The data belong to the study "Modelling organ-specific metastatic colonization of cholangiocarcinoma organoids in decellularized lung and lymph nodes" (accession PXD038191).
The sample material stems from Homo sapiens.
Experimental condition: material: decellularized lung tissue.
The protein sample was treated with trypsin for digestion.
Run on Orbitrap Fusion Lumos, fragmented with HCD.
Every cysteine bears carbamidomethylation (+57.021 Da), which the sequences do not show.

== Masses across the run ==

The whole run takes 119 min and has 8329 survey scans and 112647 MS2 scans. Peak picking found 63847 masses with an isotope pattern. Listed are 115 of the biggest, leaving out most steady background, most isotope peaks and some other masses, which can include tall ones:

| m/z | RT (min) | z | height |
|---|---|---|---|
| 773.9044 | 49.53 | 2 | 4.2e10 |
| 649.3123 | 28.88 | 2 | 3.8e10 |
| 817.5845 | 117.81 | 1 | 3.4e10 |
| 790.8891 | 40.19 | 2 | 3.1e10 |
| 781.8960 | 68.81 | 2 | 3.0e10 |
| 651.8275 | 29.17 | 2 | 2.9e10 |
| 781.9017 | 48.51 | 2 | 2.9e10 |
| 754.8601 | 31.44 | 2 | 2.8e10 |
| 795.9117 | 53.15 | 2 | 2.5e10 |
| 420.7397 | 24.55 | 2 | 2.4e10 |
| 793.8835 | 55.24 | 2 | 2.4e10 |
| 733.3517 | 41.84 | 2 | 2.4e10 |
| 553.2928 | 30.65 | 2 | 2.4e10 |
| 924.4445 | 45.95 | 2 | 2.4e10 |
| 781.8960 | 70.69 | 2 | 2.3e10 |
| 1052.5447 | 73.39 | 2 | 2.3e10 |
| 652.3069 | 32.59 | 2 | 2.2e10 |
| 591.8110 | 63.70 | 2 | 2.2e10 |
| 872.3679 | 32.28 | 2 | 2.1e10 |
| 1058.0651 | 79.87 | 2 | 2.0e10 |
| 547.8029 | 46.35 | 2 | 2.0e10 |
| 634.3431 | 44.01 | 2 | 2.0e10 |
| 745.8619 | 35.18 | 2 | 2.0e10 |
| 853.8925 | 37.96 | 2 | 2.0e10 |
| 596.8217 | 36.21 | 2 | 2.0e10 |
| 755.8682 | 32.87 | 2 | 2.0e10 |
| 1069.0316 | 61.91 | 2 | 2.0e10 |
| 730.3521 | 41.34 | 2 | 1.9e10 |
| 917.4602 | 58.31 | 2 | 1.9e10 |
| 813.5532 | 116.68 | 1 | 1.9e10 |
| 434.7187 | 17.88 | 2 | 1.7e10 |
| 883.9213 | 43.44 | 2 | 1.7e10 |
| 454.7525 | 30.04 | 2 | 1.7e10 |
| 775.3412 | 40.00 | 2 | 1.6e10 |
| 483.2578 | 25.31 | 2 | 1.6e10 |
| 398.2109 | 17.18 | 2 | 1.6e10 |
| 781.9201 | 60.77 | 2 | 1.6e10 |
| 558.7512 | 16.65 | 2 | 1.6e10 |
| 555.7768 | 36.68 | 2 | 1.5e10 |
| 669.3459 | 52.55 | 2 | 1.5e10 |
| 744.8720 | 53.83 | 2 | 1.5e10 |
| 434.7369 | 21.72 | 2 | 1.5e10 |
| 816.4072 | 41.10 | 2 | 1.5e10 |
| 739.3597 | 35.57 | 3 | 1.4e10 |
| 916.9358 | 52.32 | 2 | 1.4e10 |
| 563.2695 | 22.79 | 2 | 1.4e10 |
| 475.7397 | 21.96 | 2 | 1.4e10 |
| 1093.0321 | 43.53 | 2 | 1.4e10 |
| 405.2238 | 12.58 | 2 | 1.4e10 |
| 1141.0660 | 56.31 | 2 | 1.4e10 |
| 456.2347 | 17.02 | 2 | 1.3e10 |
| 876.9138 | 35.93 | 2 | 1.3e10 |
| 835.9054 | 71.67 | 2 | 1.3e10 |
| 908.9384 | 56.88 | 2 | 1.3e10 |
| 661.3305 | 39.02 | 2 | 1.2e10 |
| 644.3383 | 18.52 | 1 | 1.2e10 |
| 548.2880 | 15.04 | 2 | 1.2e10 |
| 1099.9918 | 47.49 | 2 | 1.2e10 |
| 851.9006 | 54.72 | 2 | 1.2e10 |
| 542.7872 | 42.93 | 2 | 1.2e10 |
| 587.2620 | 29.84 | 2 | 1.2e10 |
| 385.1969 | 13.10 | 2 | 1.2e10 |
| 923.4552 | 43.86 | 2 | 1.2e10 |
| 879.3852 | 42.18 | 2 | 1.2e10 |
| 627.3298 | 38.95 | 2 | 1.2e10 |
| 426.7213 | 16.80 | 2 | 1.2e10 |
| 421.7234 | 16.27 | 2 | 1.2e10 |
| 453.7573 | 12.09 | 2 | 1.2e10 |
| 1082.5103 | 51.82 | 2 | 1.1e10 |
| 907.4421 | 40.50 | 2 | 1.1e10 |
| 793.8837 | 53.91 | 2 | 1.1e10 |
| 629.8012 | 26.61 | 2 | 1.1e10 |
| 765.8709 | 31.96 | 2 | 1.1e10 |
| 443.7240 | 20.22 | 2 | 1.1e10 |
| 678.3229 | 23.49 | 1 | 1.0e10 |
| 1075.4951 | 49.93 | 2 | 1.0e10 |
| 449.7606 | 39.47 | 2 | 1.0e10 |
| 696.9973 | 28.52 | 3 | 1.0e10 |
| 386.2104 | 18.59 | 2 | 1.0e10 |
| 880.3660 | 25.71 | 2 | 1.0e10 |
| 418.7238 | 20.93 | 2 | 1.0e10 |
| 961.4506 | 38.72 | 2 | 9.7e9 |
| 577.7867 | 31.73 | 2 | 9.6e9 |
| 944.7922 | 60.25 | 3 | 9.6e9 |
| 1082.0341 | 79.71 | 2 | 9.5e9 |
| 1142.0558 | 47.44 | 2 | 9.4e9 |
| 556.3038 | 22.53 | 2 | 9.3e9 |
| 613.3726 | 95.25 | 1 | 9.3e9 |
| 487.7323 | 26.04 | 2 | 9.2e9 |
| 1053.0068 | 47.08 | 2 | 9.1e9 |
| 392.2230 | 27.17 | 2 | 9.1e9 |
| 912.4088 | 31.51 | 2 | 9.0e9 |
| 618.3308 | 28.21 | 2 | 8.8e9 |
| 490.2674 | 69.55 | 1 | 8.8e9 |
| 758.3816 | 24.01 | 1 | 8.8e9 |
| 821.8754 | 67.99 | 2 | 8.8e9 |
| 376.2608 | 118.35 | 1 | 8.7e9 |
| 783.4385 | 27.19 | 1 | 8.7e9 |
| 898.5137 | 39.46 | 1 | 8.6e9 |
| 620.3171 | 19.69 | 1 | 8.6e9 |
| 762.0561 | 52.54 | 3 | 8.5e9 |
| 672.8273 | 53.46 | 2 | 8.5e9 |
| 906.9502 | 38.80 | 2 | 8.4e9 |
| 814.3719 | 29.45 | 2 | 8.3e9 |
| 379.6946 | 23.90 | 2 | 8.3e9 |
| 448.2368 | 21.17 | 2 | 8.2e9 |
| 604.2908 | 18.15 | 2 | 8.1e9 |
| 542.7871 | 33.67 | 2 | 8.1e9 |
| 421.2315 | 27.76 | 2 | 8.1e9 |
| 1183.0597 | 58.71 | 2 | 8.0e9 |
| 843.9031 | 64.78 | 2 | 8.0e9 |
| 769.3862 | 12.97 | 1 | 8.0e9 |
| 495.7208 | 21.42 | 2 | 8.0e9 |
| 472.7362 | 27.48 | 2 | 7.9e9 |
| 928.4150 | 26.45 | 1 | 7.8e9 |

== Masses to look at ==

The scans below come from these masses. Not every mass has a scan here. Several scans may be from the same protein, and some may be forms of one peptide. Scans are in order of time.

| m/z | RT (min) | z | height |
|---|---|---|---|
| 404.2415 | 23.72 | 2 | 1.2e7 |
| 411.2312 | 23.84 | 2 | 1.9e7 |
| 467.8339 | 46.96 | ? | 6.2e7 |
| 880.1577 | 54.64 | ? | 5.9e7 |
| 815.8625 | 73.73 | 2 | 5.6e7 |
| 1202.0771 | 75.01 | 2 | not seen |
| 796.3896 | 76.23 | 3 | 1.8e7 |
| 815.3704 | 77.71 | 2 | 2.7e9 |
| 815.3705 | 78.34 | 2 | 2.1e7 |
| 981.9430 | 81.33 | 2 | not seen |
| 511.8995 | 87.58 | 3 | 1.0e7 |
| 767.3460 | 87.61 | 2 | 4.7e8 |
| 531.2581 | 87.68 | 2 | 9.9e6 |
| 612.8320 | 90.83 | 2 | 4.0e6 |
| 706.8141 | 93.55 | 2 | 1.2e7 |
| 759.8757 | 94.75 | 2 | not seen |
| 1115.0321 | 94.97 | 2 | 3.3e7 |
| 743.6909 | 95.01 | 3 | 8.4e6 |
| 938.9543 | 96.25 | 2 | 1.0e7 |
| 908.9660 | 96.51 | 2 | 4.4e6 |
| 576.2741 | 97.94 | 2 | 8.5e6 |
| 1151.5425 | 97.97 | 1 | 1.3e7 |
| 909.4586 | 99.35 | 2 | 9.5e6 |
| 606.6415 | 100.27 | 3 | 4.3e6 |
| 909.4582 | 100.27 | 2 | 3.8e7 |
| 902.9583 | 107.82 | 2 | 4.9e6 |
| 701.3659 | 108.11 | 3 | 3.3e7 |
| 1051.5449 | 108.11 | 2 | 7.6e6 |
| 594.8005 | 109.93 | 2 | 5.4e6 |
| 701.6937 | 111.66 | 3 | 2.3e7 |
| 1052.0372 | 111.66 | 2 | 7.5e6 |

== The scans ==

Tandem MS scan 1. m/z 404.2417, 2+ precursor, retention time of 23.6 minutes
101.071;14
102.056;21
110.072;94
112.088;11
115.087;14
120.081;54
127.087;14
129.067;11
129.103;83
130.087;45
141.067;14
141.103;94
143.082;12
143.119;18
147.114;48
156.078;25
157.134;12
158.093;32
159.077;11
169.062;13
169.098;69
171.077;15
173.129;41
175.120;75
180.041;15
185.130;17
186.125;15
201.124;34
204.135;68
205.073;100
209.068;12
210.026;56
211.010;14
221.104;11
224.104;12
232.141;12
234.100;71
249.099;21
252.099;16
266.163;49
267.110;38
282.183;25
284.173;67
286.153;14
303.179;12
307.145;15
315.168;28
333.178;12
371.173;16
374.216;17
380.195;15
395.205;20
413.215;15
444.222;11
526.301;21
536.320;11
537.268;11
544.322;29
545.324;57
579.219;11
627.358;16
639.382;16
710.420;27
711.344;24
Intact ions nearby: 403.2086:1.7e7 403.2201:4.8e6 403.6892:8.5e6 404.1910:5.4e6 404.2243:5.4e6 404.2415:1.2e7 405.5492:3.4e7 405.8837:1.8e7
Proposed sequence: PALLEHK
Estimated confidence: 99%
Alternatives: none close
Fragment matches:
y1	147.114
y2	284.173
y3	413.215
y4	526.301
y5	639.382
y6	710.420
b2	169.098
b3	282.183
y1-H2O	129.103
y1-NH3	130.087
y2-H2O	266.163
y3-H2O	395.205
a2	141.103
internal LEH	380.195
immonium E	102.056
immonium H	110.072

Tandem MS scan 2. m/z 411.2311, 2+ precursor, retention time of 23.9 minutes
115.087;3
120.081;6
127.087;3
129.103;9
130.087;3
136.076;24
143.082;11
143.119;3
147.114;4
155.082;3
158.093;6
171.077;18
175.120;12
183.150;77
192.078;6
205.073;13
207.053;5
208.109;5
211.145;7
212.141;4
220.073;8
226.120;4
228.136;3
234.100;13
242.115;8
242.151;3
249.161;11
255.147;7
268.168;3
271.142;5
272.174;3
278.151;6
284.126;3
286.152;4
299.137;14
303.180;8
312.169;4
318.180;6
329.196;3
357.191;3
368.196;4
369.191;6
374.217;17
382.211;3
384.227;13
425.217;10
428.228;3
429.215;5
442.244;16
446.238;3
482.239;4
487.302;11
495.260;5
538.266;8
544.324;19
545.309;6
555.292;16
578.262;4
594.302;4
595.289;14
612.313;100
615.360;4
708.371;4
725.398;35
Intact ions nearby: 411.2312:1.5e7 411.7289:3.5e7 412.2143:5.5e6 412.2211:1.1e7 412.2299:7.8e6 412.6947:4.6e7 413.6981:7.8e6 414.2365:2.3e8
Proposed sequence: LYVQGNK
Estimated confidence: 90%
Alternatives: none close
Fragment matches:
y1	147.114
y3	318.180
y4	446.238
y5	545.309
y6	708.371
y1-H2O	129.103
y1-NH3	130.087
y4-H2O	428.228
y4-NH3	429.215
a2	249.161
immonium Y	136.076

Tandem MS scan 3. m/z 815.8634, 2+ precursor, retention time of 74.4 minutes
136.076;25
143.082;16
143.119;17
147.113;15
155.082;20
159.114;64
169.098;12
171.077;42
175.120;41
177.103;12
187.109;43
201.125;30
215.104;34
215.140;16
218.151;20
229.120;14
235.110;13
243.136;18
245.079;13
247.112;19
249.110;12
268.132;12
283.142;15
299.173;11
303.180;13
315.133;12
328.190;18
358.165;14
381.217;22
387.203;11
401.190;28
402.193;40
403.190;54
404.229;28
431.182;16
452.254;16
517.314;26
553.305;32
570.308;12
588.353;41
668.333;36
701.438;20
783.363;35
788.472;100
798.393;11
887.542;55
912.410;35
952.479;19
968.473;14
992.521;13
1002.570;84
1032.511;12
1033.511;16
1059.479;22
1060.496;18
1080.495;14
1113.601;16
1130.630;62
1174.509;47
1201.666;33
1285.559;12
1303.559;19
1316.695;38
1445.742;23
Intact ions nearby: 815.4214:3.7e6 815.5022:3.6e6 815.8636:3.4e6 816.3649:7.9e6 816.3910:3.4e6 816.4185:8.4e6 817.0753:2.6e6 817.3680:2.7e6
Proposed sequence: VDLEDFEN[Deamidated]N[Deamidated]TAYAK
Estimated confidence: 99%
Alternatives: none close
Fragment matches:
y1	147.113
y2	218.151
y3	381.217
y4	452.254
y5	553.305
y6	668.333
y7	783.363
y8	912.410
y9	1059.479
y10	1174.509
y11	1303.559
b2	215.104
b3	328.190
y2-NH3	201.125
y11-H2O	1285.559
a2	187.109
internal DLE	358.165
immonium Y	136.076

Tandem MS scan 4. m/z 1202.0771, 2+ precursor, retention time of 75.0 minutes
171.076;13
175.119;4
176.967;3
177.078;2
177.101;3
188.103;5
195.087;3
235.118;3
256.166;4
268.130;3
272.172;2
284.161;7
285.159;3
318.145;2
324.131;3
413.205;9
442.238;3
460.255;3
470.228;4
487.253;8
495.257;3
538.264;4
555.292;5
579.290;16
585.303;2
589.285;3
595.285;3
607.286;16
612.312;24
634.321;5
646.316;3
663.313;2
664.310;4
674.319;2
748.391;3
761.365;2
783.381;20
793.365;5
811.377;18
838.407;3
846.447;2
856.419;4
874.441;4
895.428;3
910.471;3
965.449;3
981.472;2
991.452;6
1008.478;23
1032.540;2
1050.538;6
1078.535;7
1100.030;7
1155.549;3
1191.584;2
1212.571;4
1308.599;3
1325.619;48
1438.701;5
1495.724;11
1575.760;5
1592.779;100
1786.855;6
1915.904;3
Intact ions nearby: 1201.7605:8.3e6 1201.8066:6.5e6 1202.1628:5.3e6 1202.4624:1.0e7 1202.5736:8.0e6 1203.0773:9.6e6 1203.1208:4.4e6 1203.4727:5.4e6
Proposed sequence: GFP[Oxidation]GLEGHPGLP[Oxidation]GFP[Oxidation]GPEGP[Oxidation]P[Oxidation]GPR
Estimated confidence: 75%
Alternatives: other (25%)
Fragment matches:
y1	175.119
y2	272.172
y4	442.238
y5	555.292
y6	612.312
y8	838.407
y9	895.428
y10	1008.478
y11	1155.549
y12	1212.571
y13	1325.619
y13^2	663.313
y14	1438.701
y15	1495.724
y16	1592.779
y18	1786.855
y19	1915.904
y22^2	1100.030
b3	318.145
b7	674.319
b8	811.377
b10	965.449
b11	1078.535
b12	1191.584
b16^2	783.381
y5-NH3	538.264
y6-NH3	595.285
y10-NH3	991.452
y13-NH3	1308.599
y16-NH3	1575.760
y17-H2O^2	856.419
b8-H2O	793.365
a2	177.101
a11	1050.538
internal P[Oxidation]G	171.076
internal GH	195.087
internal HP	235.118
internal P[Oxidation]GP	268.130
internal P[Oxidation]GL	284.161
internal EGH	324.131
internal P[Oxidation]GLE	413.205
internal P[Oxidation]GLEG	470.228
internal PGLP[Oxidation]GF	585.303
internal P[Oxidation]GLEGH	607.286

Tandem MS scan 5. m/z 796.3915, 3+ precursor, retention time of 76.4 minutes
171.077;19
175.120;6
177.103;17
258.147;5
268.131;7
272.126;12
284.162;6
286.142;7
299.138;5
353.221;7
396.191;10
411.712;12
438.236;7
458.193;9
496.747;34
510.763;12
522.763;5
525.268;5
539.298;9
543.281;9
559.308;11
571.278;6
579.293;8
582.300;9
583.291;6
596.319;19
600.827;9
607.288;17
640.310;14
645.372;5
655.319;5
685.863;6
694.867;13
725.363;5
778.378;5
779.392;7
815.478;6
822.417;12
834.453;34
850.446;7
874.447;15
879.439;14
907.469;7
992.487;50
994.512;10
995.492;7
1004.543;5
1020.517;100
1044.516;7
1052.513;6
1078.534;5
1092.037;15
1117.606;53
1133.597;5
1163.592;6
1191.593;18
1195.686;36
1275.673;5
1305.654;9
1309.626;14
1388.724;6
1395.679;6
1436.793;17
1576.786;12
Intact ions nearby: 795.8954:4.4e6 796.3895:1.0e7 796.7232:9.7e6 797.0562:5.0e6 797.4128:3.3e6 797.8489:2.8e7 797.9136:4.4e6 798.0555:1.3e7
Proposed sequence: GFP[Oxidation]GLEGHPGLP[Oxidation]GFP[Oxidation]GPEGPP[Oxidation]GPR
Estimated confidence: 20%
Alternatives: GFPGLEGHP[Oxidation]GLP[Oxidation]GFP[Oxidation]GPEGPP[Oxidation]GPR (10%); other (70%)
Localization is not certain.
Fragment matches, assuming the first:
y1	175.120
y5	539.298
y6	596.319
y7	725.363
y8	822.417
y8^2	411.712
y9	879.439
y10	992.487
y10^2	496.747
y13	1309.626
y13^2	655.319
y16	1576.786
y22^2	1092.037
b11	1078.534
b12	1191.593
b14	1395.679
y6-NH3	579.293
a2	177.103
a12	1163.592
internal P[Oxidation]GP	268.131
internal P[Oxidation]GL	284.162
internal PGLP[Oxidation]G	438.236
internal P[Oxidation]GLEGH	607.288

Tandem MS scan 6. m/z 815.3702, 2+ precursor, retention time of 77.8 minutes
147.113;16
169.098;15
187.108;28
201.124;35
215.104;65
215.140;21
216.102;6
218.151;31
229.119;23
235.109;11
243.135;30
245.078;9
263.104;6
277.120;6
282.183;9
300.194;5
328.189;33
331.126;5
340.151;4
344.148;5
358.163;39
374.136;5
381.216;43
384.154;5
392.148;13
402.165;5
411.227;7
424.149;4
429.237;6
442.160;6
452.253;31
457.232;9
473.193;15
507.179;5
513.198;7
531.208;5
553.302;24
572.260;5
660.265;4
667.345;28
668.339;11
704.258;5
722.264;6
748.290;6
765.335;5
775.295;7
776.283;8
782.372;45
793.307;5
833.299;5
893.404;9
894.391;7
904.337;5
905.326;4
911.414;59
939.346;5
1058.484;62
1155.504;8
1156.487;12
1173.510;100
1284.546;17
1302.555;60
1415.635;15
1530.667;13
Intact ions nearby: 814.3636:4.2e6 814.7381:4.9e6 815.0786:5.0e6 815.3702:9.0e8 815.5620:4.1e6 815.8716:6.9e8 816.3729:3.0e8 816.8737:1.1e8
Relative to scan 3, this peptide measures about 0.99 Da lighter. The peaks in common include scan 3's b2, b3, y1, y2, y3, y4 and y5. Moved by the same mass: scan 3's y6 to 667.345, y7 to 782.372, y8 to 911.414, y9 to 1058.484, y10 to 1173.510.
Proposed sequence: VDLEDFEN[Deamidated]NTAYAK
Estimated confidence: 80%
Alternatives: VDLEDFENN[Deamidated]TAYAK (20%)
Localization is not certain.
Fragment matches, assuming the first:
y1	147.113
y2	218.151
y3	381.216
y4	452.253
y5	553.302
y6	667.345
y7	782.372
y8	911.414
y9	1058.484
y10	1173.510
y11	1302.555
y12	1415.635
y13	1530.667
b2	215.104
b3	328.189
b4	457.232
b5	572.260
y2-NH3	201.124
y8-H2O	893.404
y8-NH3	894.391
y10-H2O	1155.504
y10-NH3	1156.487
y11-H2O	1284.546
a2	187.108
a3	300.194
a4	429.237
internal LE-CO	215.140
internal DL	229.119
internal AY	235.109
internal LE	243.135
internal ED	245.078
internal DF	263.104
internal FE	277.120
internal N[Deamidated]NT	331.126
internal DLE-H2O	340.151
internal DLE	358.163
internal EDF-H2O	374.136
internal EDF	392.148
internal N[Deamidated]NTA	402.165
internal DLED	473.193
internal DFEN[Deamidated]	507.179

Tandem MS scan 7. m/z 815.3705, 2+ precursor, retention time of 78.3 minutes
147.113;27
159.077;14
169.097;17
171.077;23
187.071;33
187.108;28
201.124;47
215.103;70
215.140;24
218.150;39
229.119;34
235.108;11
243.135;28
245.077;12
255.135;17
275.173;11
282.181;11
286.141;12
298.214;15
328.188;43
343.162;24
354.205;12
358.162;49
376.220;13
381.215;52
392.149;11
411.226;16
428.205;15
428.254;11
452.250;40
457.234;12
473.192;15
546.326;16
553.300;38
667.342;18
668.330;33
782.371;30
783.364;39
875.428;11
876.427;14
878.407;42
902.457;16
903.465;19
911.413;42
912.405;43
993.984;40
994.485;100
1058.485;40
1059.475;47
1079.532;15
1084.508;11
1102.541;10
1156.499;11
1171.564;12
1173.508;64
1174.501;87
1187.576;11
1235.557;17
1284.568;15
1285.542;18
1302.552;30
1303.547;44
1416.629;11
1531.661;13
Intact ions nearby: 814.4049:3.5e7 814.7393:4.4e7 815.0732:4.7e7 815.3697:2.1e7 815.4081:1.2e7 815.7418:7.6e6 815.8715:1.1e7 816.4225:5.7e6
Against scan 3, the neutral mass is about 0.99 Da lighter. Recurring here: scan 3's b2, b3, y1, y2, y3, y4 and y5. Shifted by that mass: scan 3's y6 to 667.342, y7 to 782.371, y8 to 911.413, y9 to 1058.485, y10 to 1173.508.
Proposed sequence: VDLEDFEN[Deamidated]NTAYAK
Estimated confidence: 50%
Alternatives: VDLEDFENN[Deamidated]TAYAK (45%)
Localization is not certain.
Fragment matches, assuming the first:
y1	147.113
y2	218.150
y3	381.215
y4	452.250
y5	553.300
y6	667.342
y7	782.371
y8	911.413
y9	1058.485
y10	1173.508
y11	1302.552
b2	215.103
b3	328.188
b4	457.234
y2-NH3	201.124
a2	187.108
internal DLE	358.162
internal EDF	392.149
internal DLED	473.192
y10+i	1174.501
y11+i	1303.547

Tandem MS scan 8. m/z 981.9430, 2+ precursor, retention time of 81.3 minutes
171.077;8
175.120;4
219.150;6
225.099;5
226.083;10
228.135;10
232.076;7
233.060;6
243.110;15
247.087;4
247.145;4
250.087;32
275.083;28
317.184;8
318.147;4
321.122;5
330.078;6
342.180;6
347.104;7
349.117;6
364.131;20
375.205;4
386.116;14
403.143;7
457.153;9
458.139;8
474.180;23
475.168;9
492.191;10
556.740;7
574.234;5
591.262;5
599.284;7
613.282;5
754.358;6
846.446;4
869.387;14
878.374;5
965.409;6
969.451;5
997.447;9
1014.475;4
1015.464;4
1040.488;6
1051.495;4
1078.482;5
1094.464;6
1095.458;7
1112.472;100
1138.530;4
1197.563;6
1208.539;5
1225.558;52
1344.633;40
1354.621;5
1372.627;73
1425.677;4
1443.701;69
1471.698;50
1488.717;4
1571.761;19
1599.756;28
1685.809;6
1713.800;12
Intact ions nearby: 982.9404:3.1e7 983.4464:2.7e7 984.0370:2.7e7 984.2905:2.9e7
Proposed sequence: FSTFDRDQDLFVQNCA
Estimated confidence: 99%
Alternatives: none close
Fragment matches:
y2	250.087
y3	364.131
y4	492.191
y5	591.262
b6	754.358
b7	869.387
b8	997.447
b9	1112.472
b9^2	556.740
b10	1225.558
b10^2	613.282
b11	1372.627
b12	1471.698
b13	1599.756
b14	1713.800
y2-H2O	232.076
y3-NH3	347.104
y4-H2O	474.180
y4-NH3	475.168
y5-NH3	574.234
b3-H2O	318.147
b9-H2O	1094.464
b10-NH3	1208.539
b11-H2O	1354.621
a8	969.451
a10	1197.563
a11	1344.633
a12	1443.701
a13	1571.761
a14	1685.809
internal FV-CO	219.150
internal VQ	228.135
internal QN	243.110
internal NC-CO	247.087
internal FV	247.145
internal NC	275.083
internal VQN	342.180
internal FVQ	375.205
internal QNC	403.143
b9-H2O+i	1095.458

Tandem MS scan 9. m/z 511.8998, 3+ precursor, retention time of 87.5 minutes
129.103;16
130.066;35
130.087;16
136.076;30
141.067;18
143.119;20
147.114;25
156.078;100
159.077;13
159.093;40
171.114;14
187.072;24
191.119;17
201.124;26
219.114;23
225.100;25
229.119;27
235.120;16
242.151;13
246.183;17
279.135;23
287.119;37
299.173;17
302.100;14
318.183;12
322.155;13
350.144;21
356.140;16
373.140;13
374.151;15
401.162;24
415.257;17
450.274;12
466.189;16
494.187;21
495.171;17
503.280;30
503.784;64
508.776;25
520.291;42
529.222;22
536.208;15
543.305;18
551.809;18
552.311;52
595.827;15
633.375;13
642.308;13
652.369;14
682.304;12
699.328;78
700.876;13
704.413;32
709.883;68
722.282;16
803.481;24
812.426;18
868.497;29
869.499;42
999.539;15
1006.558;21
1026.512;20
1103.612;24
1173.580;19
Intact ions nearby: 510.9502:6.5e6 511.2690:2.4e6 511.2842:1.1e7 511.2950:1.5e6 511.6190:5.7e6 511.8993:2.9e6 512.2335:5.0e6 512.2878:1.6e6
Proposed sequence: ADGEYWLGLQNMH
Estimated confidence: 99%
Alternatives: none close
Fragment matches:
y1	156.078
y2	287.119
y3	401.162
y4	529.222
y5	642.308
y6	699.328
b2	187.072
b4	373.140
b6	722.282
y6-NH3	682.304
a2	159.077
internal GLQ	299.173
internal DGE	302.100
internal QNM	374.151
immonium Y	136.076
immonium W	159.093

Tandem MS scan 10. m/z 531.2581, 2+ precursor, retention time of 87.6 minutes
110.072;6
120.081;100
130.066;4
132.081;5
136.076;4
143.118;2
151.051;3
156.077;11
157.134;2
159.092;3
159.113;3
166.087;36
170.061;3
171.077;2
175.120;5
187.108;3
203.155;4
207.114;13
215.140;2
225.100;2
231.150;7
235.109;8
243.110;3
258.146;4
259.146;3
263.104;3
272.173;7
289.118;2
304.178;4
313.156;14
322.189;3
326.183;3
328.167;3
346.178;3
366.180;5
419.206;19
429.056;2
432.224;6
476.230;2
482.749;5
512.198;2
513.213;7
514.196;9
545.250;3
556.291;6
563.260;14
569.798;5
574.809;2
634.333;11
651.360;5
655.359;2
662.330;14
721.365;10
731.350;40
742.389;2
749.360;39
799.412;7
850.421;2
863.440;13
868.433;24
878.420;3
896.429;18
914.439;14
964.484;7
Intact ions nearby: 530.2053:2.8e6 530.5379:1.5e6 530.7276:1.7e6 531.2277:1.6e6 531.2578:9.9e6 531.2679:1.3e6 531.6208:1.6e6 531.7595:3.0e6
Proposed sequence: FN[Deamidated]GSVSFFR
Estimated confidence: 95%
Alternatives: none close
Fragment matches:
y1	175.120
y2	322.189
y4	556.291
y5	655.359
y6	742.389
y7	799.412
y8	914.439
b2	263.104
y2-H2O	304.178
y8-H2O	896.429
a2	235.109
immonium F	120.081

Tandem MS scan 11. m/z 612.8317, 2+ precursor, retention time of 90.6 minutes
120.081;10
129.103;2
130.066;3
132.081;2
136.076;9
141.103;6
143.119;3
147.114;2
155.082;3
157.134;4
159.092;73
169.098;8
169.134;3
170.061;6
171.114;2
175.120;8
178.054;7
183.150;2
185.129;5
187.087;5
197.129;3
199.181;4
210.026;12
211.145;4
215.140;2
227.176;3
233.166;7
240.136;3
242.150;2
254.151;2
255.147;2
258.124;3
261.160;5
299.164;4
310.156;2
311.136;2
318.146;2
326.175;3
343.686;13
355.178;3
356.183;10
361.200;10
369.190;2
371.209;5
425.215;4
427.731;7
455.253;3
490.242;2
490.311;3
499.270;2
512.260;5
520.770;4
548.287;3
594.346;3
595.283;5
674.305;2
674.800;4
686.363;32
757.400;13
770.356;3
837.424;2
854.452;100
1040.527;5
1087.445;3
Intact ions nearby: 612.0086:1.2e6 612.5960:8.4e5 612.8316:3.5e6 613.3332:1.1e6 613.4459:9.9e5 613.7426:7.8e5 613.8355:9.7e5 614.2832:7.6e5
Proposed sequence: LAWPAPVEWR
Estimated confidence: 99%
Alternatives: none close
Fragment matches:
y1	175.120
y2	361.200
y3	490.242
y5	686.363
y5^2	343.686
y6	757.400
y7	854.452
y7^2	427.731
y8	1040.527
y8^2	520.770
b2	185.129
b3	371.209
y7-NH3	837.424
y8-NH3^2	512.260
a2	157.134
internal PA-CO	141.103
internal PA	169.098
internal PV-CO	169.134
internal PV	197.129
internal AW	258.124
internal AWP	355.178
immonium W	159.092

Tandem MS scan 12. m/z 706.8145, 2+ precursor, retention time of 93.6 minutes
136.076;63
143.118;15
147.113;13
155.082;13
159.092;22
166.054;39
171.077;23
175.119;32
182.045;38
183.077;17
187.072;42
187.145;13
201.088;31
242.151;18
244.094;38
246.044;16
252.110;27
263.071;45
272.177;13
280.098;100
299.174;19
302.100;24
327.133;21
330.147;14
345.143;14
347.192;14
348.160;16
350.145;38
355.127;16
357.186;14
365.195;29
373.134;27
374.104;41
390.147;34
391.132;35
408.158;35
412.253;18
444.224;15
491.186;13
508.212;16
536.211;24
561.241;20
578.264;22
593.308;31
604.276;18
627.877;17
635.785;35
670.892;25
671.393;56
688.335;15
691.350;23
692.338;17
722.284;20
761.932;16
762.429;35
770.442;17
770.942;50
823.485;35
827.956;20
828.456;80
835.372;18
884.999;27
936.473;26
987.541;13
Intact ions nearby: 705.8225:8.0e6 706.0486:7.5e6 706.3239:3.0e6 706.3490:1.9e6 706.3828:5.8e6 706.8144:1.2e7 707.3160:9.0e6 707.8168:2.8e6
Against scan 9, this peptide measures about 121.06 Da lighter. The peaks in common include that scan's b2, b4 and b6. Shifted by that mass: scan 9's y2 to 166.054 (y1 here), y3 to 280.098 (y2 here), y4 to 408.158 (y3 here), y6 to 578.264 (y5 here).
Proposed sequence: ADGEYWLGLQNM[Oxidation]
Estimated confidence: 99%
Alternatives: none close
Fragment matches:
y1	166.054
y2	280.098
y3	408.158
y5	578.264
y6	691.350
b2	187.072
b3	244.094
b4	373.134
b6	722.284
b7	835.372
y2-NH3	263.071
y3-H2O	390.147
y3-NH3	391.132
y5-NH3	561.241
b4-H2O	355.127
a4	345.143
internal GLQ	299.174
internal DGE	302.100
immonium Y	136.076
immonium W	159.092

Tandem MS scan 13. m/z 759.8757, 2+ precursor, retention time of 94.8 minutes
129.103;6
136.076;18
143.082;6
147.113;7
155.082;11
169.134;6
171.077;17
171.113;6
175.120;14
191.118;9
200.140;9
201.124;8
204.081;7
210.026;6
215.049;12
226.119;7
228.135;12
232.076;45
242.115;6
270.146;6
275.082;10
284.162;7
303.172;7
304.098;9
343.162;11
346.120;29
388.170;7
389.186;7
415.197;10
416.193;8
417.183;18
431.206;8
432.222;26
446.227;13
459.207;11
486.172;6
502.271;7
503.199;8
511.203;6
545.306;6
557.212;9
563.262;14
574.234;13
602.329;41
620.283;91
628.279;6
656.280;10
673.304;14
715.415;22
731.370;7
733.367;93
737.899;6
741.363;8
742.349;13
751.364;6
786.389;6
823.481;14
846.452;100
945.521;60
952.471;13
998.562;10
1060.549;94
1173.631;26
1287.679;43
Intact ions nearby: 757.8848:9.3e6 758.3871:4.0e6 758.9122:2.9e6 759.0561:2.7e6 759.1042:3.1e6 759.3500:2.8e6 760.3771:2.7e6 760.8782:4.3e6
Proposed sequence: not identified

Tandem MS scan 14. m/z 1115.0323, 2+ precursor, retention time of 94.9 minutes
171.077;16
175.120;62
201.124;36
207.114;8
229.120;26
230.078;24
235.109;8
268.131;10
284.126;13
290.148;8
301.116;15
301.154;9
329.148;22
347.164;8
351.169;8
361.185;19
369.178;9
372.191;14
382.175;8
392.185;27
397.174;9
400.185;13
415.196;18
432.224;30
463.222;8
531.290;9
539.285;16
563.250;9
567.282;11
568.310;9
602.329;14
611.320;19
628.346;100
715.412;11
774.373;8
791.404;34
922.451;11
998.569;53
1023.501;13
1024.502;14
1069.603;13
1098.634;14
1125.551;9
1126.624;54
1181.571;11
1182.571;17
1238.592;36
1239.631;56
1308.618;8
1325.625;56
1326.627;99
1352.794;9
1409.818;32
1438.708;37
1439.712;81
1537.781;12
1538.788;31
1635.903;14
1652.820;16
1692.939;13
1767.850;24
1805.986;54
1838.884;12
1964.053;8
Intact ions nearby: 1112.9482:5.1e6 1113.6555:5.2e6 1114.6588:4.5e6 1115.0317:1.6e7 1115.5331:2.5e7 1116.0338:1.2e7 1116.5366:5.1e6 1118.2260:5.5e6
Proposed sequence: DLYANN[Deamidated]VLSGGTTMYPGIADR
Estimated confidence: 85%
Alternatives: DLYAN[Deamidated]NVLSGGTTMYPGIADR (15%)
Localization is not certain.
Fragment matches, assuming the first:
y1	175.120
y2	290.148
y3	361.185
y5	531.290
y6	628.346
y7	791.404
y8	922.451
y9	1023.501
y11	1181.571
y12	1238.592
y13	1325.625
y14	1438.708
y15	1537.781
y16	1652.820
b2	229.120
b3	392.185
b4	463.222
y6-NH3	611.320
a2	201.124
internal ANN[Deamidated]	301.116
internal NN[Deamidated]V	329.148
internal ANN[Deamidated]V	400.185
y9+i	1024.502

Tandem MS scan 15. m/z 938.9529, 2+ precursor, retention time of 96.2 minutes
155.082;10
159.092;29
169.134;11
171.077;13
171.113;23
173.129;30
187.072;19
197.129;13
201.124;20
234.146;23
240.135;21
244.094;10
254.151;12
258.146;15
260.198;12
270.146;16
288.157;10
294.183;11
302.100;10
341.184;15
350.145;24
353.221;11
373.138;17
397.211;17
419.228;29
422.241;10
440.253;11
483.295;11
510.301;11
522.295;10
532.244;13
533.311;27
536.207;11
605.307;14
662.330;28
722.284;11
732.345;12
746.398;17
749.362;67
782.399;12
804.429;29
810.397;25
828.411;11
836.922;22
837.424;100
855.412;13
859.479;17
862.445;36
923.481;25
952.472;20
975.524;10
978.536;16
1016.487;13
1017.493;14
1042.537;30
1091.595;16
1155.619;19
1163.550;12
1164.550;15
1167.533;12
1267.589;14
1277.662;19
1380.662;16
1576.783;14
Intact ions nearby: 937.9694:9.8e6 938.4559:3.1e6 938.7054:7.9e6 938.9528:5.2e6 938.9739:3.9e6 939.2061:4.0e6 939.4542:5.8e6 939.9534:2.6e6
Compared with scan 12, the neutral mass is about 464.28 Da heavier. The peaks in common include that scan's b2, b3, b4 and b6. Moved by the same mass: that scan's y5 to 1042.537 (y9 here), y6 to 1155.619 (y10 here).
Proposed sequence: ADGEYWLGLQNM[Oxidation]HLLT
Estimated confidence: 90%
Alternatives: none close
Fragment matches:
y4	483.295
y9	1042.537
y10	1155.619
b2	187.072
b3	244.094
b4	373.138
b5	536.207
b6	722.284
y7-NH3	855.412
y9-CH4SO	978.536
y14-H2O^2	836.922
immonium W	159.092

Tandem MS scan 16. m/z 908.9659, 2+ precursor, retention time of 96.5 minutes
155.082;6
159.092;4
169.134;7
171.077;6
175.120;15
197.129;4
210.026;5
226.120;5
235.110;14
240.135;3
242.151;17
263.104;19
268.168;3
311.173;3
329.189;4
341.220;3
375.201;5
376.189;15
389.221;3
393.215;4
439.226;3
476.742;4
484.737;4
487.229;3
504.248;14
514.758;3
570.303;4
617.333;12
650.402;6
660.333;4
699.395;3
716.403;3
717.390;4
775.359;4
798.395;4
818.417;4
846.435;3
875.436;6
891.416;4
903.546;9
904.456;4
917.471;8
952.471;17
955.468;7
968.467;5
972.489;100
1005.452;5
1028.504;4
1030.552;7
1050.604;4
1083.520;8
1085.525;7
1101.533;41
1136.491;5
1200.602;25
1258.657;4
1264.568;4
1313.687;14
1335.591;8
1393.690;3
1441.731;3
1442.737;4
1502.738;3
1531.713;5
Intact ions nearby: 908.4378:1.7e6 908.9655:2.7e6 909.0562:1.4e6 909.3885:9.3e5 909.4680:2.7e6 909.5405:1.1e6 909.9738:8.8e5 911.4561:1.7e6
Proposed sequence: DFLQLVEPGGGGSANSLR
Estimated confidence: 99%
Alternatives: none close
Fragment matches:
y1	175.120
y9	818.417
y10	875.436
y11	972.489
y12	1101.533
y13	1200.602
y14	1313.687
b2	263.104
b3	376.189
b4	504.248
b5	617.333
b6	716.403
y11-NH3	955.468
y12-H2O	1083.520
a2	235.110
internal PG	155.082
internal LQ	242.151
internal QLV	341.220
internal FLQ	389.221

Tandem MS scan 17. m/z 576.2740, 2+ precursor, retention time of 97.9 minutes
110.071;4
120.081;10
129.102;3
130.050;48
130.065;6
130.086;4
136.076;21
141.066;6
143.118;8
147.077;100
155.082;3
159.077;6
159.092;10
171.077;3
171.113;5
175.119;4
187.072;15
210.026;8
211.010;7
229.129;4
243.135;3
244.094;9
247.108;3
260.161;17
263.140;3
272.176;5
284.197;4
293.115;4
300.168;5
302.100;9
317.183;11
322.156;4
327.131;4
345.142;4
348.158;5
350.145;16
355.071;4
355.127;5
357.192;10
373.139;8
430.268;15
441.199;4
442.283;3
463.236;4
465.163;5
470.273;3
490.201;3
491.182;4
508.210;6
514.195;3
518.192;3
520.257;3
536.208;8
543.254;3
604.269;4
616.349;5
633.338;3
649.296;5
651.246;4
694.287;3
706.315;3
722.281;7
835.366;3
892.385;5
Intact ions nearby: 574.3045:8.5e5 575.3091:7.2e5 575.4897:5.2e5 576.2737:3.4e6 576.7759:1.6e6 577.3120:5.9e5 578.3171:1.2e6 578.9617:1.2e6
Relative to scan 9, the neutral mass is about 382.14 Da lighter. Recurring here: scan 9's b2, b4 and b6. Shifted by that mass: scan 9's y4 to 147.077 (y1 here), y5 to 260.161 (y2 here), y6 to 317.183 (y3 here).
Proposed sequence: ADGEYWLGLQ
Estimated confidence: 99%
Alternatives: none close
Fragment matches:
y1	147.077
y2	260.161
y3	317.183
y4	430.268
y5	616.349
b2	187.072
b3	244.094
b4	373.139
b6	722.281
b7	835.366
b8	892.385
y1-NH3	130.050
y2-NH3	243.135
b4-H2O	355.127
b5-H2O	518.192
a2	159.077
a4	345.142
a6	694.287
internal LG-CO	143.118
internal LG	171.113
internal LGL	284.197
internal EY	293.115
internal DGE	302.100
internal WLG	357.192
internal YWL	463.236
internal DGEY	465.163
internal YWLG	520.257
immonium Y	136.076
immonium W	159.092

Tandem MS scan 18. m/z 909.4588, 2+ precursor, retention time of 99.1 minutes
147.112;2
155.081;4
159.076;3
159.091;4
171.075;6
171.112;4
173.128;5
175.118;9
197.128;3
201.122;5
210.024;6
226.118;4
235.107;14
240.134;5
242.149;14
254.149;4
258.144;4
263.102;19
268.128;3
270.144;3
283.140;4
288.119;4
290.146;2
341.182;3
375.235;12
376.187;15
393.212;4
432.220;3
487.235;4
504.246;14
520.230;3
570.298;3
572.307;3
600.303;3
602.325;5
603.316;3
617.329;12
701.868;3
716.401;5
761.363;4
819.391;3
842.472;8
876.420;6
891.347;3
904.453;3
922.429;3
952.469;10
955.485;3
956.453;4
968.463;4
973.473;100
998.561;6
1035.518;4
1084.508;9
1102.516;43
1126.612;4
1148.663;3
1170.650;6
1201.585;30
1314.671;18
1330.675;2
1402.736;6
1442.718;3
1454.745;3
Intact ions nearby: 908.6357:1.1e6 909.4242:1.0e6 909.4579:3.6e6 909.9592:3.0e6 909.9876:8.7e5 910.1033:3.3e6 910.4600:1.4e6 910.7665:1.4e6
Relative to scan 16, the neutral mass is about 0.99 Da heavier. Shared peaks include that scan's b2, b3, b4, b5, b6 and y1. Shifted by that mass: scan 16's y9 to 819.391, y10 to 876.420, y11 to 973.473, y12 to 1102.516, y13 to 1201.585.
Proposed sequence: DFLQLVEPGGGGSAN[Deamidated]SLR
Estimated confidence: 90%
Alternatives: none close
Fragment matches:
y1	175.118
y3	375.235
y9	819.391
y10	876.420
y11	973.473
y11^2	487.235
y12	1102.516
y13	1201.585
y14	1314.671
y15	1442.718
b2	263.102
b3	376.187
b4	504.246
b5	617.329
b6	716.401
y11-NH3	956.453
y12-H2O	1084.508
b5-NH3	600.303
a2	235.107
internal PG	155.081
internal SA	159.076
internal SL-CO	173.128
internal SL	201.122
internal LQ	242.149

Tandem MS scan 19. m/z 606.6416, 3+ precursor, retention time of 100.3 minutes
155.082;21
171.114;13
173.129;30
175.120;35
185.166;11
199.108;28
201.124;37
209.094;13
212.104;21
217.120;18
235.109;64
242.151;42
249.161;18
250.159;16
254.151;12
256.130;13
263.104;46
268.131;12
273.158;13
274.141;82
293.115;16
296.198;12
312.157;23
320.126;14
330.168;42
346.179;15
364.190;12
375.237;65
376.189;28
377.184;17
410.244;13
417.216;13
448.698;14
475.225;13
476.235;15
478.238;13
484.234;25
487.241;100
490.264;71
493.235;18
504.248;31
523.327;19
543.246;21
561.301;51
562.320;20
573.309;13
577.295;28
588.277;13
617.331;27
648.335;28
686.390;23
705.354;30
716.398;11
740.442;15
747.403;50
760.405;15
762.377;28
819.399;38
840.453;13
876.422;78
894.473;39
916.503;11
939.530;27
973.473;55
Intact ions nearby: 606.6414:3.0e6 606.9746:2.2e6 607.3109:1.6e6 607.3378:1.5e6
Same neutral mass as scan 18, at another charge. Recurring here: scan 18's b5, b6, y1, y3, y9, y10, y11 and y11^2.
Proposed sequence: DFLQLVEPGGGGSAN[Deamidated]SLR
Estimated confidence: 99%
Alternatives: none close
Fragment matches:
y1	175.120
y3	375.237
y4	490.264
y5	561.301
y6	648.335
y7	705.354
y8	762.377
y9	819.399
y10	876.422
y11	973.473
y11^2	487.241
b2	263.104
b3	376.189
b4	504.248
b5	617.331
b6	716.398
y11-H2O^2	478.238
y12-NH3^2	543.246
a2	235.109
internal PG	155.082
internal SL-CO	173.129
internal SL	201.124
internal PGG	212.104
internal LQ	242.151

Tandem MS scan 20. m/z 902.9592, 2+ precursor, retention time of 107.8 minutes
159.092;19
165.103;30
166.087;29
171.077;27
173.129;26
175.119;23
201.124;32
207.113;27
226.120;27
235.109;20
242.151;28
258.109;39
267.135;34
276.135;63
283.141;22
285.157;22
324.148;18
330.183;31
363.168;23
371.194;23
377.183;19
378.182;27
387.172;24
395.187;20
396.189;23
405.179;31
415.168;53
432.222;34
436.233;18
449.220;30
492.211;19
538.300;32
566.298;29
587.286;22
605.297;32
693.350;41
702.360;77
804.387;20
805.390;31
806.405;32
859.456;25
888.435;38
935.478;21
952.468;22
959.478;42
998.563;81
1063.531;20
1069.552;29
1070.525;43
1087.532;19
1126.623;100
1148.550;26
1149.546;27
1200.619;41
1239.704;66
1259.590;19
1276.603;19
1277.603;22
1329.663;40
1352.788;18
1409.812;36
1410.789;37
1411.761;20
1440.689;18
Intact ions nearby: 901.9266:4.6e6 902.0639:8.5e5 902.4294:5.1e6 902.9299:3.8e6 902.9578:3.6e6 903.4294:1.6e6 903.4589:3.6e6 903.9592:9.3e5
Proposed sequence: LSFQELQAWHGLQTF
Estimated confidence: 99%
Alternatives: none close
Fragment matches:
y1	166.087
y2	267.135
y3	395.187
y6	702.360
y7	888.435
y8	959.478
y9	1087.532
y10	1200.619
y11	1329.663
b2	201.124
b5	605.297
y3-H2O	377.183
y12-NH3	1440.689
b3-H2O	330.183
b5-H2O	587.286
a2	173.129
internal SFQ	363.168
internal QEL	371.194
internal FQE	405.179
internal HGLQ	436.233
internal SFQE	492.211
immonium W	159.092

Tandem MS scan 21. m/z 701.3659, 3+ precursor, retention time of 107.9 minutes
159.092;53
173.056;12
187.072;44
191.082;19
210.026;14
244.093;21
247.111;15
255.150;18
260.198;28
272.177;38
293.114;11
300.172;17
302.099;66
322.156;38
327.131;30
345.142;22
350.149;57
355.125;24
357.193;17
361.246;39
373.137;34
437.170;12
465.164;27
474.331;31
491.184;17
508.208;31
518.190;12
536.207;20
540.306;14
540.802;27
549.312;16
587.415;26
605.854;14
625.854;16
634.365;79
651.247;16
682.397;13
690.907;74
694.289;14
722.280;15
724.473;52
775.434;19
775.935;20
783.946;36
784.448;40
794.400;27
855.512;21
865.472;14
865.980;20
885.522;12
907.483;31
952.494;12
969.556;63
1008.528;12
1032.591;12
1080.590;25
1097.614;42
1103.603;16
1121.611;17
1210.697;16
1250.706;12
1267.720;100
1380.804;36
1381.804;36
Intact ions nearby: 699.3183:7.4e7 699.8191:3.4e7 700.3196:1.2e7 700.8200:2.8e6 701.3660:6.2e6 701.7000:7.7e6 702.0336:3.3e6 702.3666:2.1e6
Compared with scan 9, this peptide measures about 568.40 Da heavier. Recurring here: that scan's b2, b4 and b6. Shifted by that mass: that scan's y1 to 724.473 (y6 here), y2 to 855.512 (y7 here), y3 to 969.556 (y8 here), y4 to 1097.614 (y9 here), y5 to 1210.697 (y10 here).
Proposed sequence: ADGEYWLGLQNMHLLTLK
Estimated confidence: 99%
Alternatives: none close
Fragment matches:
y2	260.198
y3	361.246
y4	474.331
y5	587.415
y6	724.473
y7	855.512
y8	969.556
y9	1097.614
y9^2	549.312
y10	1210.697
y10^2	605.854
y11	1267.720
y11^2	634.365
y12	1380.804
y12^2	690.907
y13^2	783.946
y14^2	865.472
b2	187.072
b3	244.093
b4	373.137
b6	722.280
y9-NH3	1080.590
y9-H2O^2	540.306
y9-NH3^2	540.802
y11-NH3	1250.706
y11-NH3^2	625.854
y12-NH3^2	682.397
y13-NH3^2	775.434
b4-H2O	355.125
b5-H2O	518.190
a4	345.142
a6	694.289
internal DG	173.056
internal WL-CO	272.177
internal EY	293.114
internal WL	300.172
internal DGE	302.099
internal YW-CO	322.156
internal YW	350.149
internal WLG	357.193
internal DGEY	465.164
immonium W	159.092
y13-NH3^2+i	775.935
y13^2+i	784.448
y14^2+i	865.980
y12+i	1381.804

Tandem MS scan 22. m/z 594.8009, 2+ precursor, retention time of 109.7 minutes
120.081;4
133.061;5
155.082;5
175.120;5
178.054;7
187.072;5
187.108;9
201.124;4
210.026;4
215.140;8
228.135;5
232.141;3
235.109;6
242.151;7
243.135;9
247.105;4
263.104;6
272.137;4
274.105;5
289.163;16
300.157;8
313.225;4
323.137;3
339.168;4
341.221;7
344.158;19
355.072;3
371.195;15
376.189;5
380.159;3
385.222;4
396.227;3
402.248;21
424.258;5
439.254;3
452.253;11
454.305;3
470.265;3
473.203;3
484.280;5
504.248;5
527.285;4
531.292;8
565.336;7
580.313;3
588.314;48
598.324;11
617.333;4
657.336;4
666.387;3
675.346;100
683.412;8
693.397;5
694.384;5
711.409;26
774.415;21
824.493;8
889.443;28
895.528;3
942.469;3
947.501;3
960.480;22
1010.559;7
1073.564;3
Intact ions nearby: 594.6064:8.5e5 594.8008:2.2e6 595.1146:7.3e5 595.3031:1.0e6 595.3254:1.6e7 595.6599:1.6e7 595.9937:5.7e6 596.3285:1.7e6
Compared with scan 16, the neutral mass is about 628.33 Da lighter. Recurring here: that scan's b2, b3, b4 and b5. Moved by the same mass: scan 16's y10 to 247.105 (y4 here), y11 to 344.158 (y5 here), y12 to 473.203 (y6 here).
Proposed sequence: DFLQLVEPGGGG
Estimated confidence: 90%
Alternatives: none close
Fragment matches:
y2	133.061
y4	247.105
y5	344.158
y6	473.203
y11	1073.564
b2	263.104
b3	376.189
b4	504.248
b5	617.333
a2	235.109
immonium F	120.081

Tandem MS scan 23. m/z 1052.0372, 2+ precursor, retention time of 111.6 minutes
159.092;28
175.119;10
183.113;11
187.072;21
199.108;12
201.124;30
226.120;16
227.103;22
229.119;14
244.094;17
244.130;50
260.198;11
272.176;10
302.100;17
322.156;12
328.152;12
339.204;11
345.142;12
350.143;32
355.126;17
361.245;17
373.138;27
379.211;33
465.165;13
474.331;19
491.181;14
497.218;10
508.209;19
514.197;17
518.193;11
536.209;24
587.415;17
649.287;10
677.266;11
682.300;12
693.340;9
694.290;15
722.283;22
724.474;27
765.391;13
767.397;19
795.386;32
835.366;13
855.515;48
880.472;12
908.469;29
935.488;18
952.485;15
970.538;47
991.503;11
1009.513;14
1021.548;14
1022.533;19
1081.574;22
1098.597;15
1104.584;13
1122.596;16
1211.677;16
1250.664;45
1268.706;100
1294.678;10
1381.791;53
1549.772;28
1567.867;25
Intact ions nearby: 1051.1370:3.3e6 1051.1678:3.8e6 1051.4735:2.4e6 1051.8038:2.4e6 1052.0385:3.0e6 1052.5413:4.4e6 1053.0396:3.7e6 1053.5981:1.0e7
Relative to scan 21, this peptide measures about 0.98 Da heavier. The peaks in common include scan 21's b4, b6, y2, y3, y4, y5, y6 and y7. Moved by the same mass: scan 21's y8 to 970.538, y9 to 1098.597, y10 to 1211.677, y11 to 1268.706, y12 to 1381.791.
Proposed sequence: ADGEYWLGLQN[Deamidated]MHLLTLK
Estimated confidence: 99%
Alternatives: none close
Fragment matches:
y2	260.198
y3	361.245
y4	474.331
y5	587.415
y6	724.474
y7	855.515
y8	970.538
y9	1098.597
y10	1211.677
y11	1268.706
y12	1381.791
y13	1567.867
b2	187.072
b3	244.094
b4	373.138
b6	722.283
b7	835.366
y9-NH3	1081.574
b4-H2O	355.126
b5-H2O	518.193
a4	345.142
a6	694.290
internal DGE	302.100
internal DGEY	465.165
internal N[Deamidated]MHL	497.218
immonium W	159.092

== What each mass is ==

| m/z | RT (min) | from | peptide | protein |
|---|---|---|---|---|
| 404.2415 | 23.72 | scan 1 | PALLEHK | SEMA3B |
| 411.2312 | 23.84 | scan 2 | LYVQGNK | COL4A5 |
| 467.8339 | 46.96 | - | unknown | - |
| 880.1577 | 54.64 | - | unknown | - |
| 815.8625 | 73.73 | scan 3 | VDLEDFEN[Deamidated]N[Deamidated]TAYAK | MFAP4 |
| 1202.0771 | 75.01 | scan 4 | GFP[Oxidation]GLEGHPGLP[Oxidation]GFP[Oxidation]GPEGP[Oxidation]P[Oxidation]GPR (uncertain) | COL4A5, if the peptide is right |
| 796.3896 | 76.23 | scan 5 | GFP[Oxidation]GLEGHPGLP[Oxidation]GFP[Oxidation]GPEGPP[Oxidation]GPR (only a guess) | COL4A5, if the peptide is right |
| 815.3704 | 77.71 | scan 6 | VDLEDFEN[Deamidated]NTAYAK (site uncertain) | MFAP4 |
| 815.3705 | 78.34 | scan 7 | VDLEDFEN[Deamidated]NTAYAK (site uncertain) | MFAP4 |
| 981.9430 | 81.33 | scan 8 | FSTFDRDQDLFVQNCA | MFAP4 |
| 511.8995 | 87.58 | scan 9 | ADGEYWLGLQNMH | MFAP4 |
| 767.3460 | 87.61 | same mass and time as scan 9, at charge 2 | ADGEYWLGLQNMH | MFAP4 |
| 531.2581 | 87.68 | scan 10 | FN[Deamidated]GSVSFFR | MFAP4 |
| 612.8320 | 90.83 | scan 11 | LAWPAPVEWR | SEMA3B |
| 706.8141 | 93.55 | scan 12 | ADGEYWLGLQNM[Oxidation] | MFAP4 |
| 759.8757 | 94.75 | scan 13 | unknown | - |
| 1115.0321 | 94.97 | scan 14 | DLYANN[Deamidated]VLSGGTTMYPGIADR (site uncertain) | ACTA2 (or a close relative) |
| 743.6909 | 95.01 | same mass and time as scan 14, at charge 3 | DLYANN[Deamidated]VLSGGTTMYPGIADR (site uncertain) | ACTA2 (or a close relative) |
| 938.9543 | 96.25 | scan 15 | ADGEYWLGLQNM[Oxidation]HLLT | MFAP4 |
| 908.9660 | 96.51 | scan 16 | DFLQLVEPGGGGSANSLR | SEMA3B |
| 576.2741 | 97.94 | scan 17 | ADGEYWLGLQ | MFAP4 |
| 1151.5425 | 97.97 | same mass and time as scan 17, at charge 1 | ADGEYWLGLQ | MFAP4 |
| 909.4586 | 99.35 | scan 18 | DFLQLVEPGGGGSAN[Deamidated]SLR | SEMA3B |
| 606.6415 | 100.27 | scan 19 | DFLQLVEPGGGGSAN[Deamidated]SLR | SEMA3B |
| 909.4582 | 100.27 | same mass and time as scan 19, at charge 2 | DFLQLVEPGGGGSAN[Deamidated]SLR | SEMA3B |
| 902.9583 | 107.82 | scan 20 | LSFQELQAWHGLQTF | SEMA3B |
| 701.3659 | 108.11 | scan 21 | ADGEYWLGLQNMHLLTLK | MFAP4 |
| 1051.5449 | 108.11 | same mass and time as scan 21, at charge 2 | ADGEYWLGLQNMHLLTLK | MFAP4 |
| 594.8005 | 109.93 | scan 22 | DFLQLVEPGGGG | SEMA3B |
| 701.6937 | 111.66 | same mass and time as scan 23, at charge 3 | ADGEYWLGLQN[Deamidated]MHLLTLK | MFAP4 |
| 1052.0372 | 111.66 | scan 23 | ADGEYWLGLQN[Deamidated]MHLLTLK | MFAP4 |

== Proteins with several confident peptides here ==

- Scans 1, 11, 16, 18, 19, 20 and 22: 5 peptides of Semaphorin-3B (SEMA3B, Q13214). These scans cover residues 33-47, 90-99, 573-579 and 691-708 of its 749 residues.
- Scans 3, 6, 7, 8, 9, 10, 12, 15, 17, 21 and 23: 8 peptides of Microfibril-associated glycoprotein 4 (MFAP4, P55083). These scans cover residues 86-94, 106-123, 130-143 and 185-200 of its 255 residues.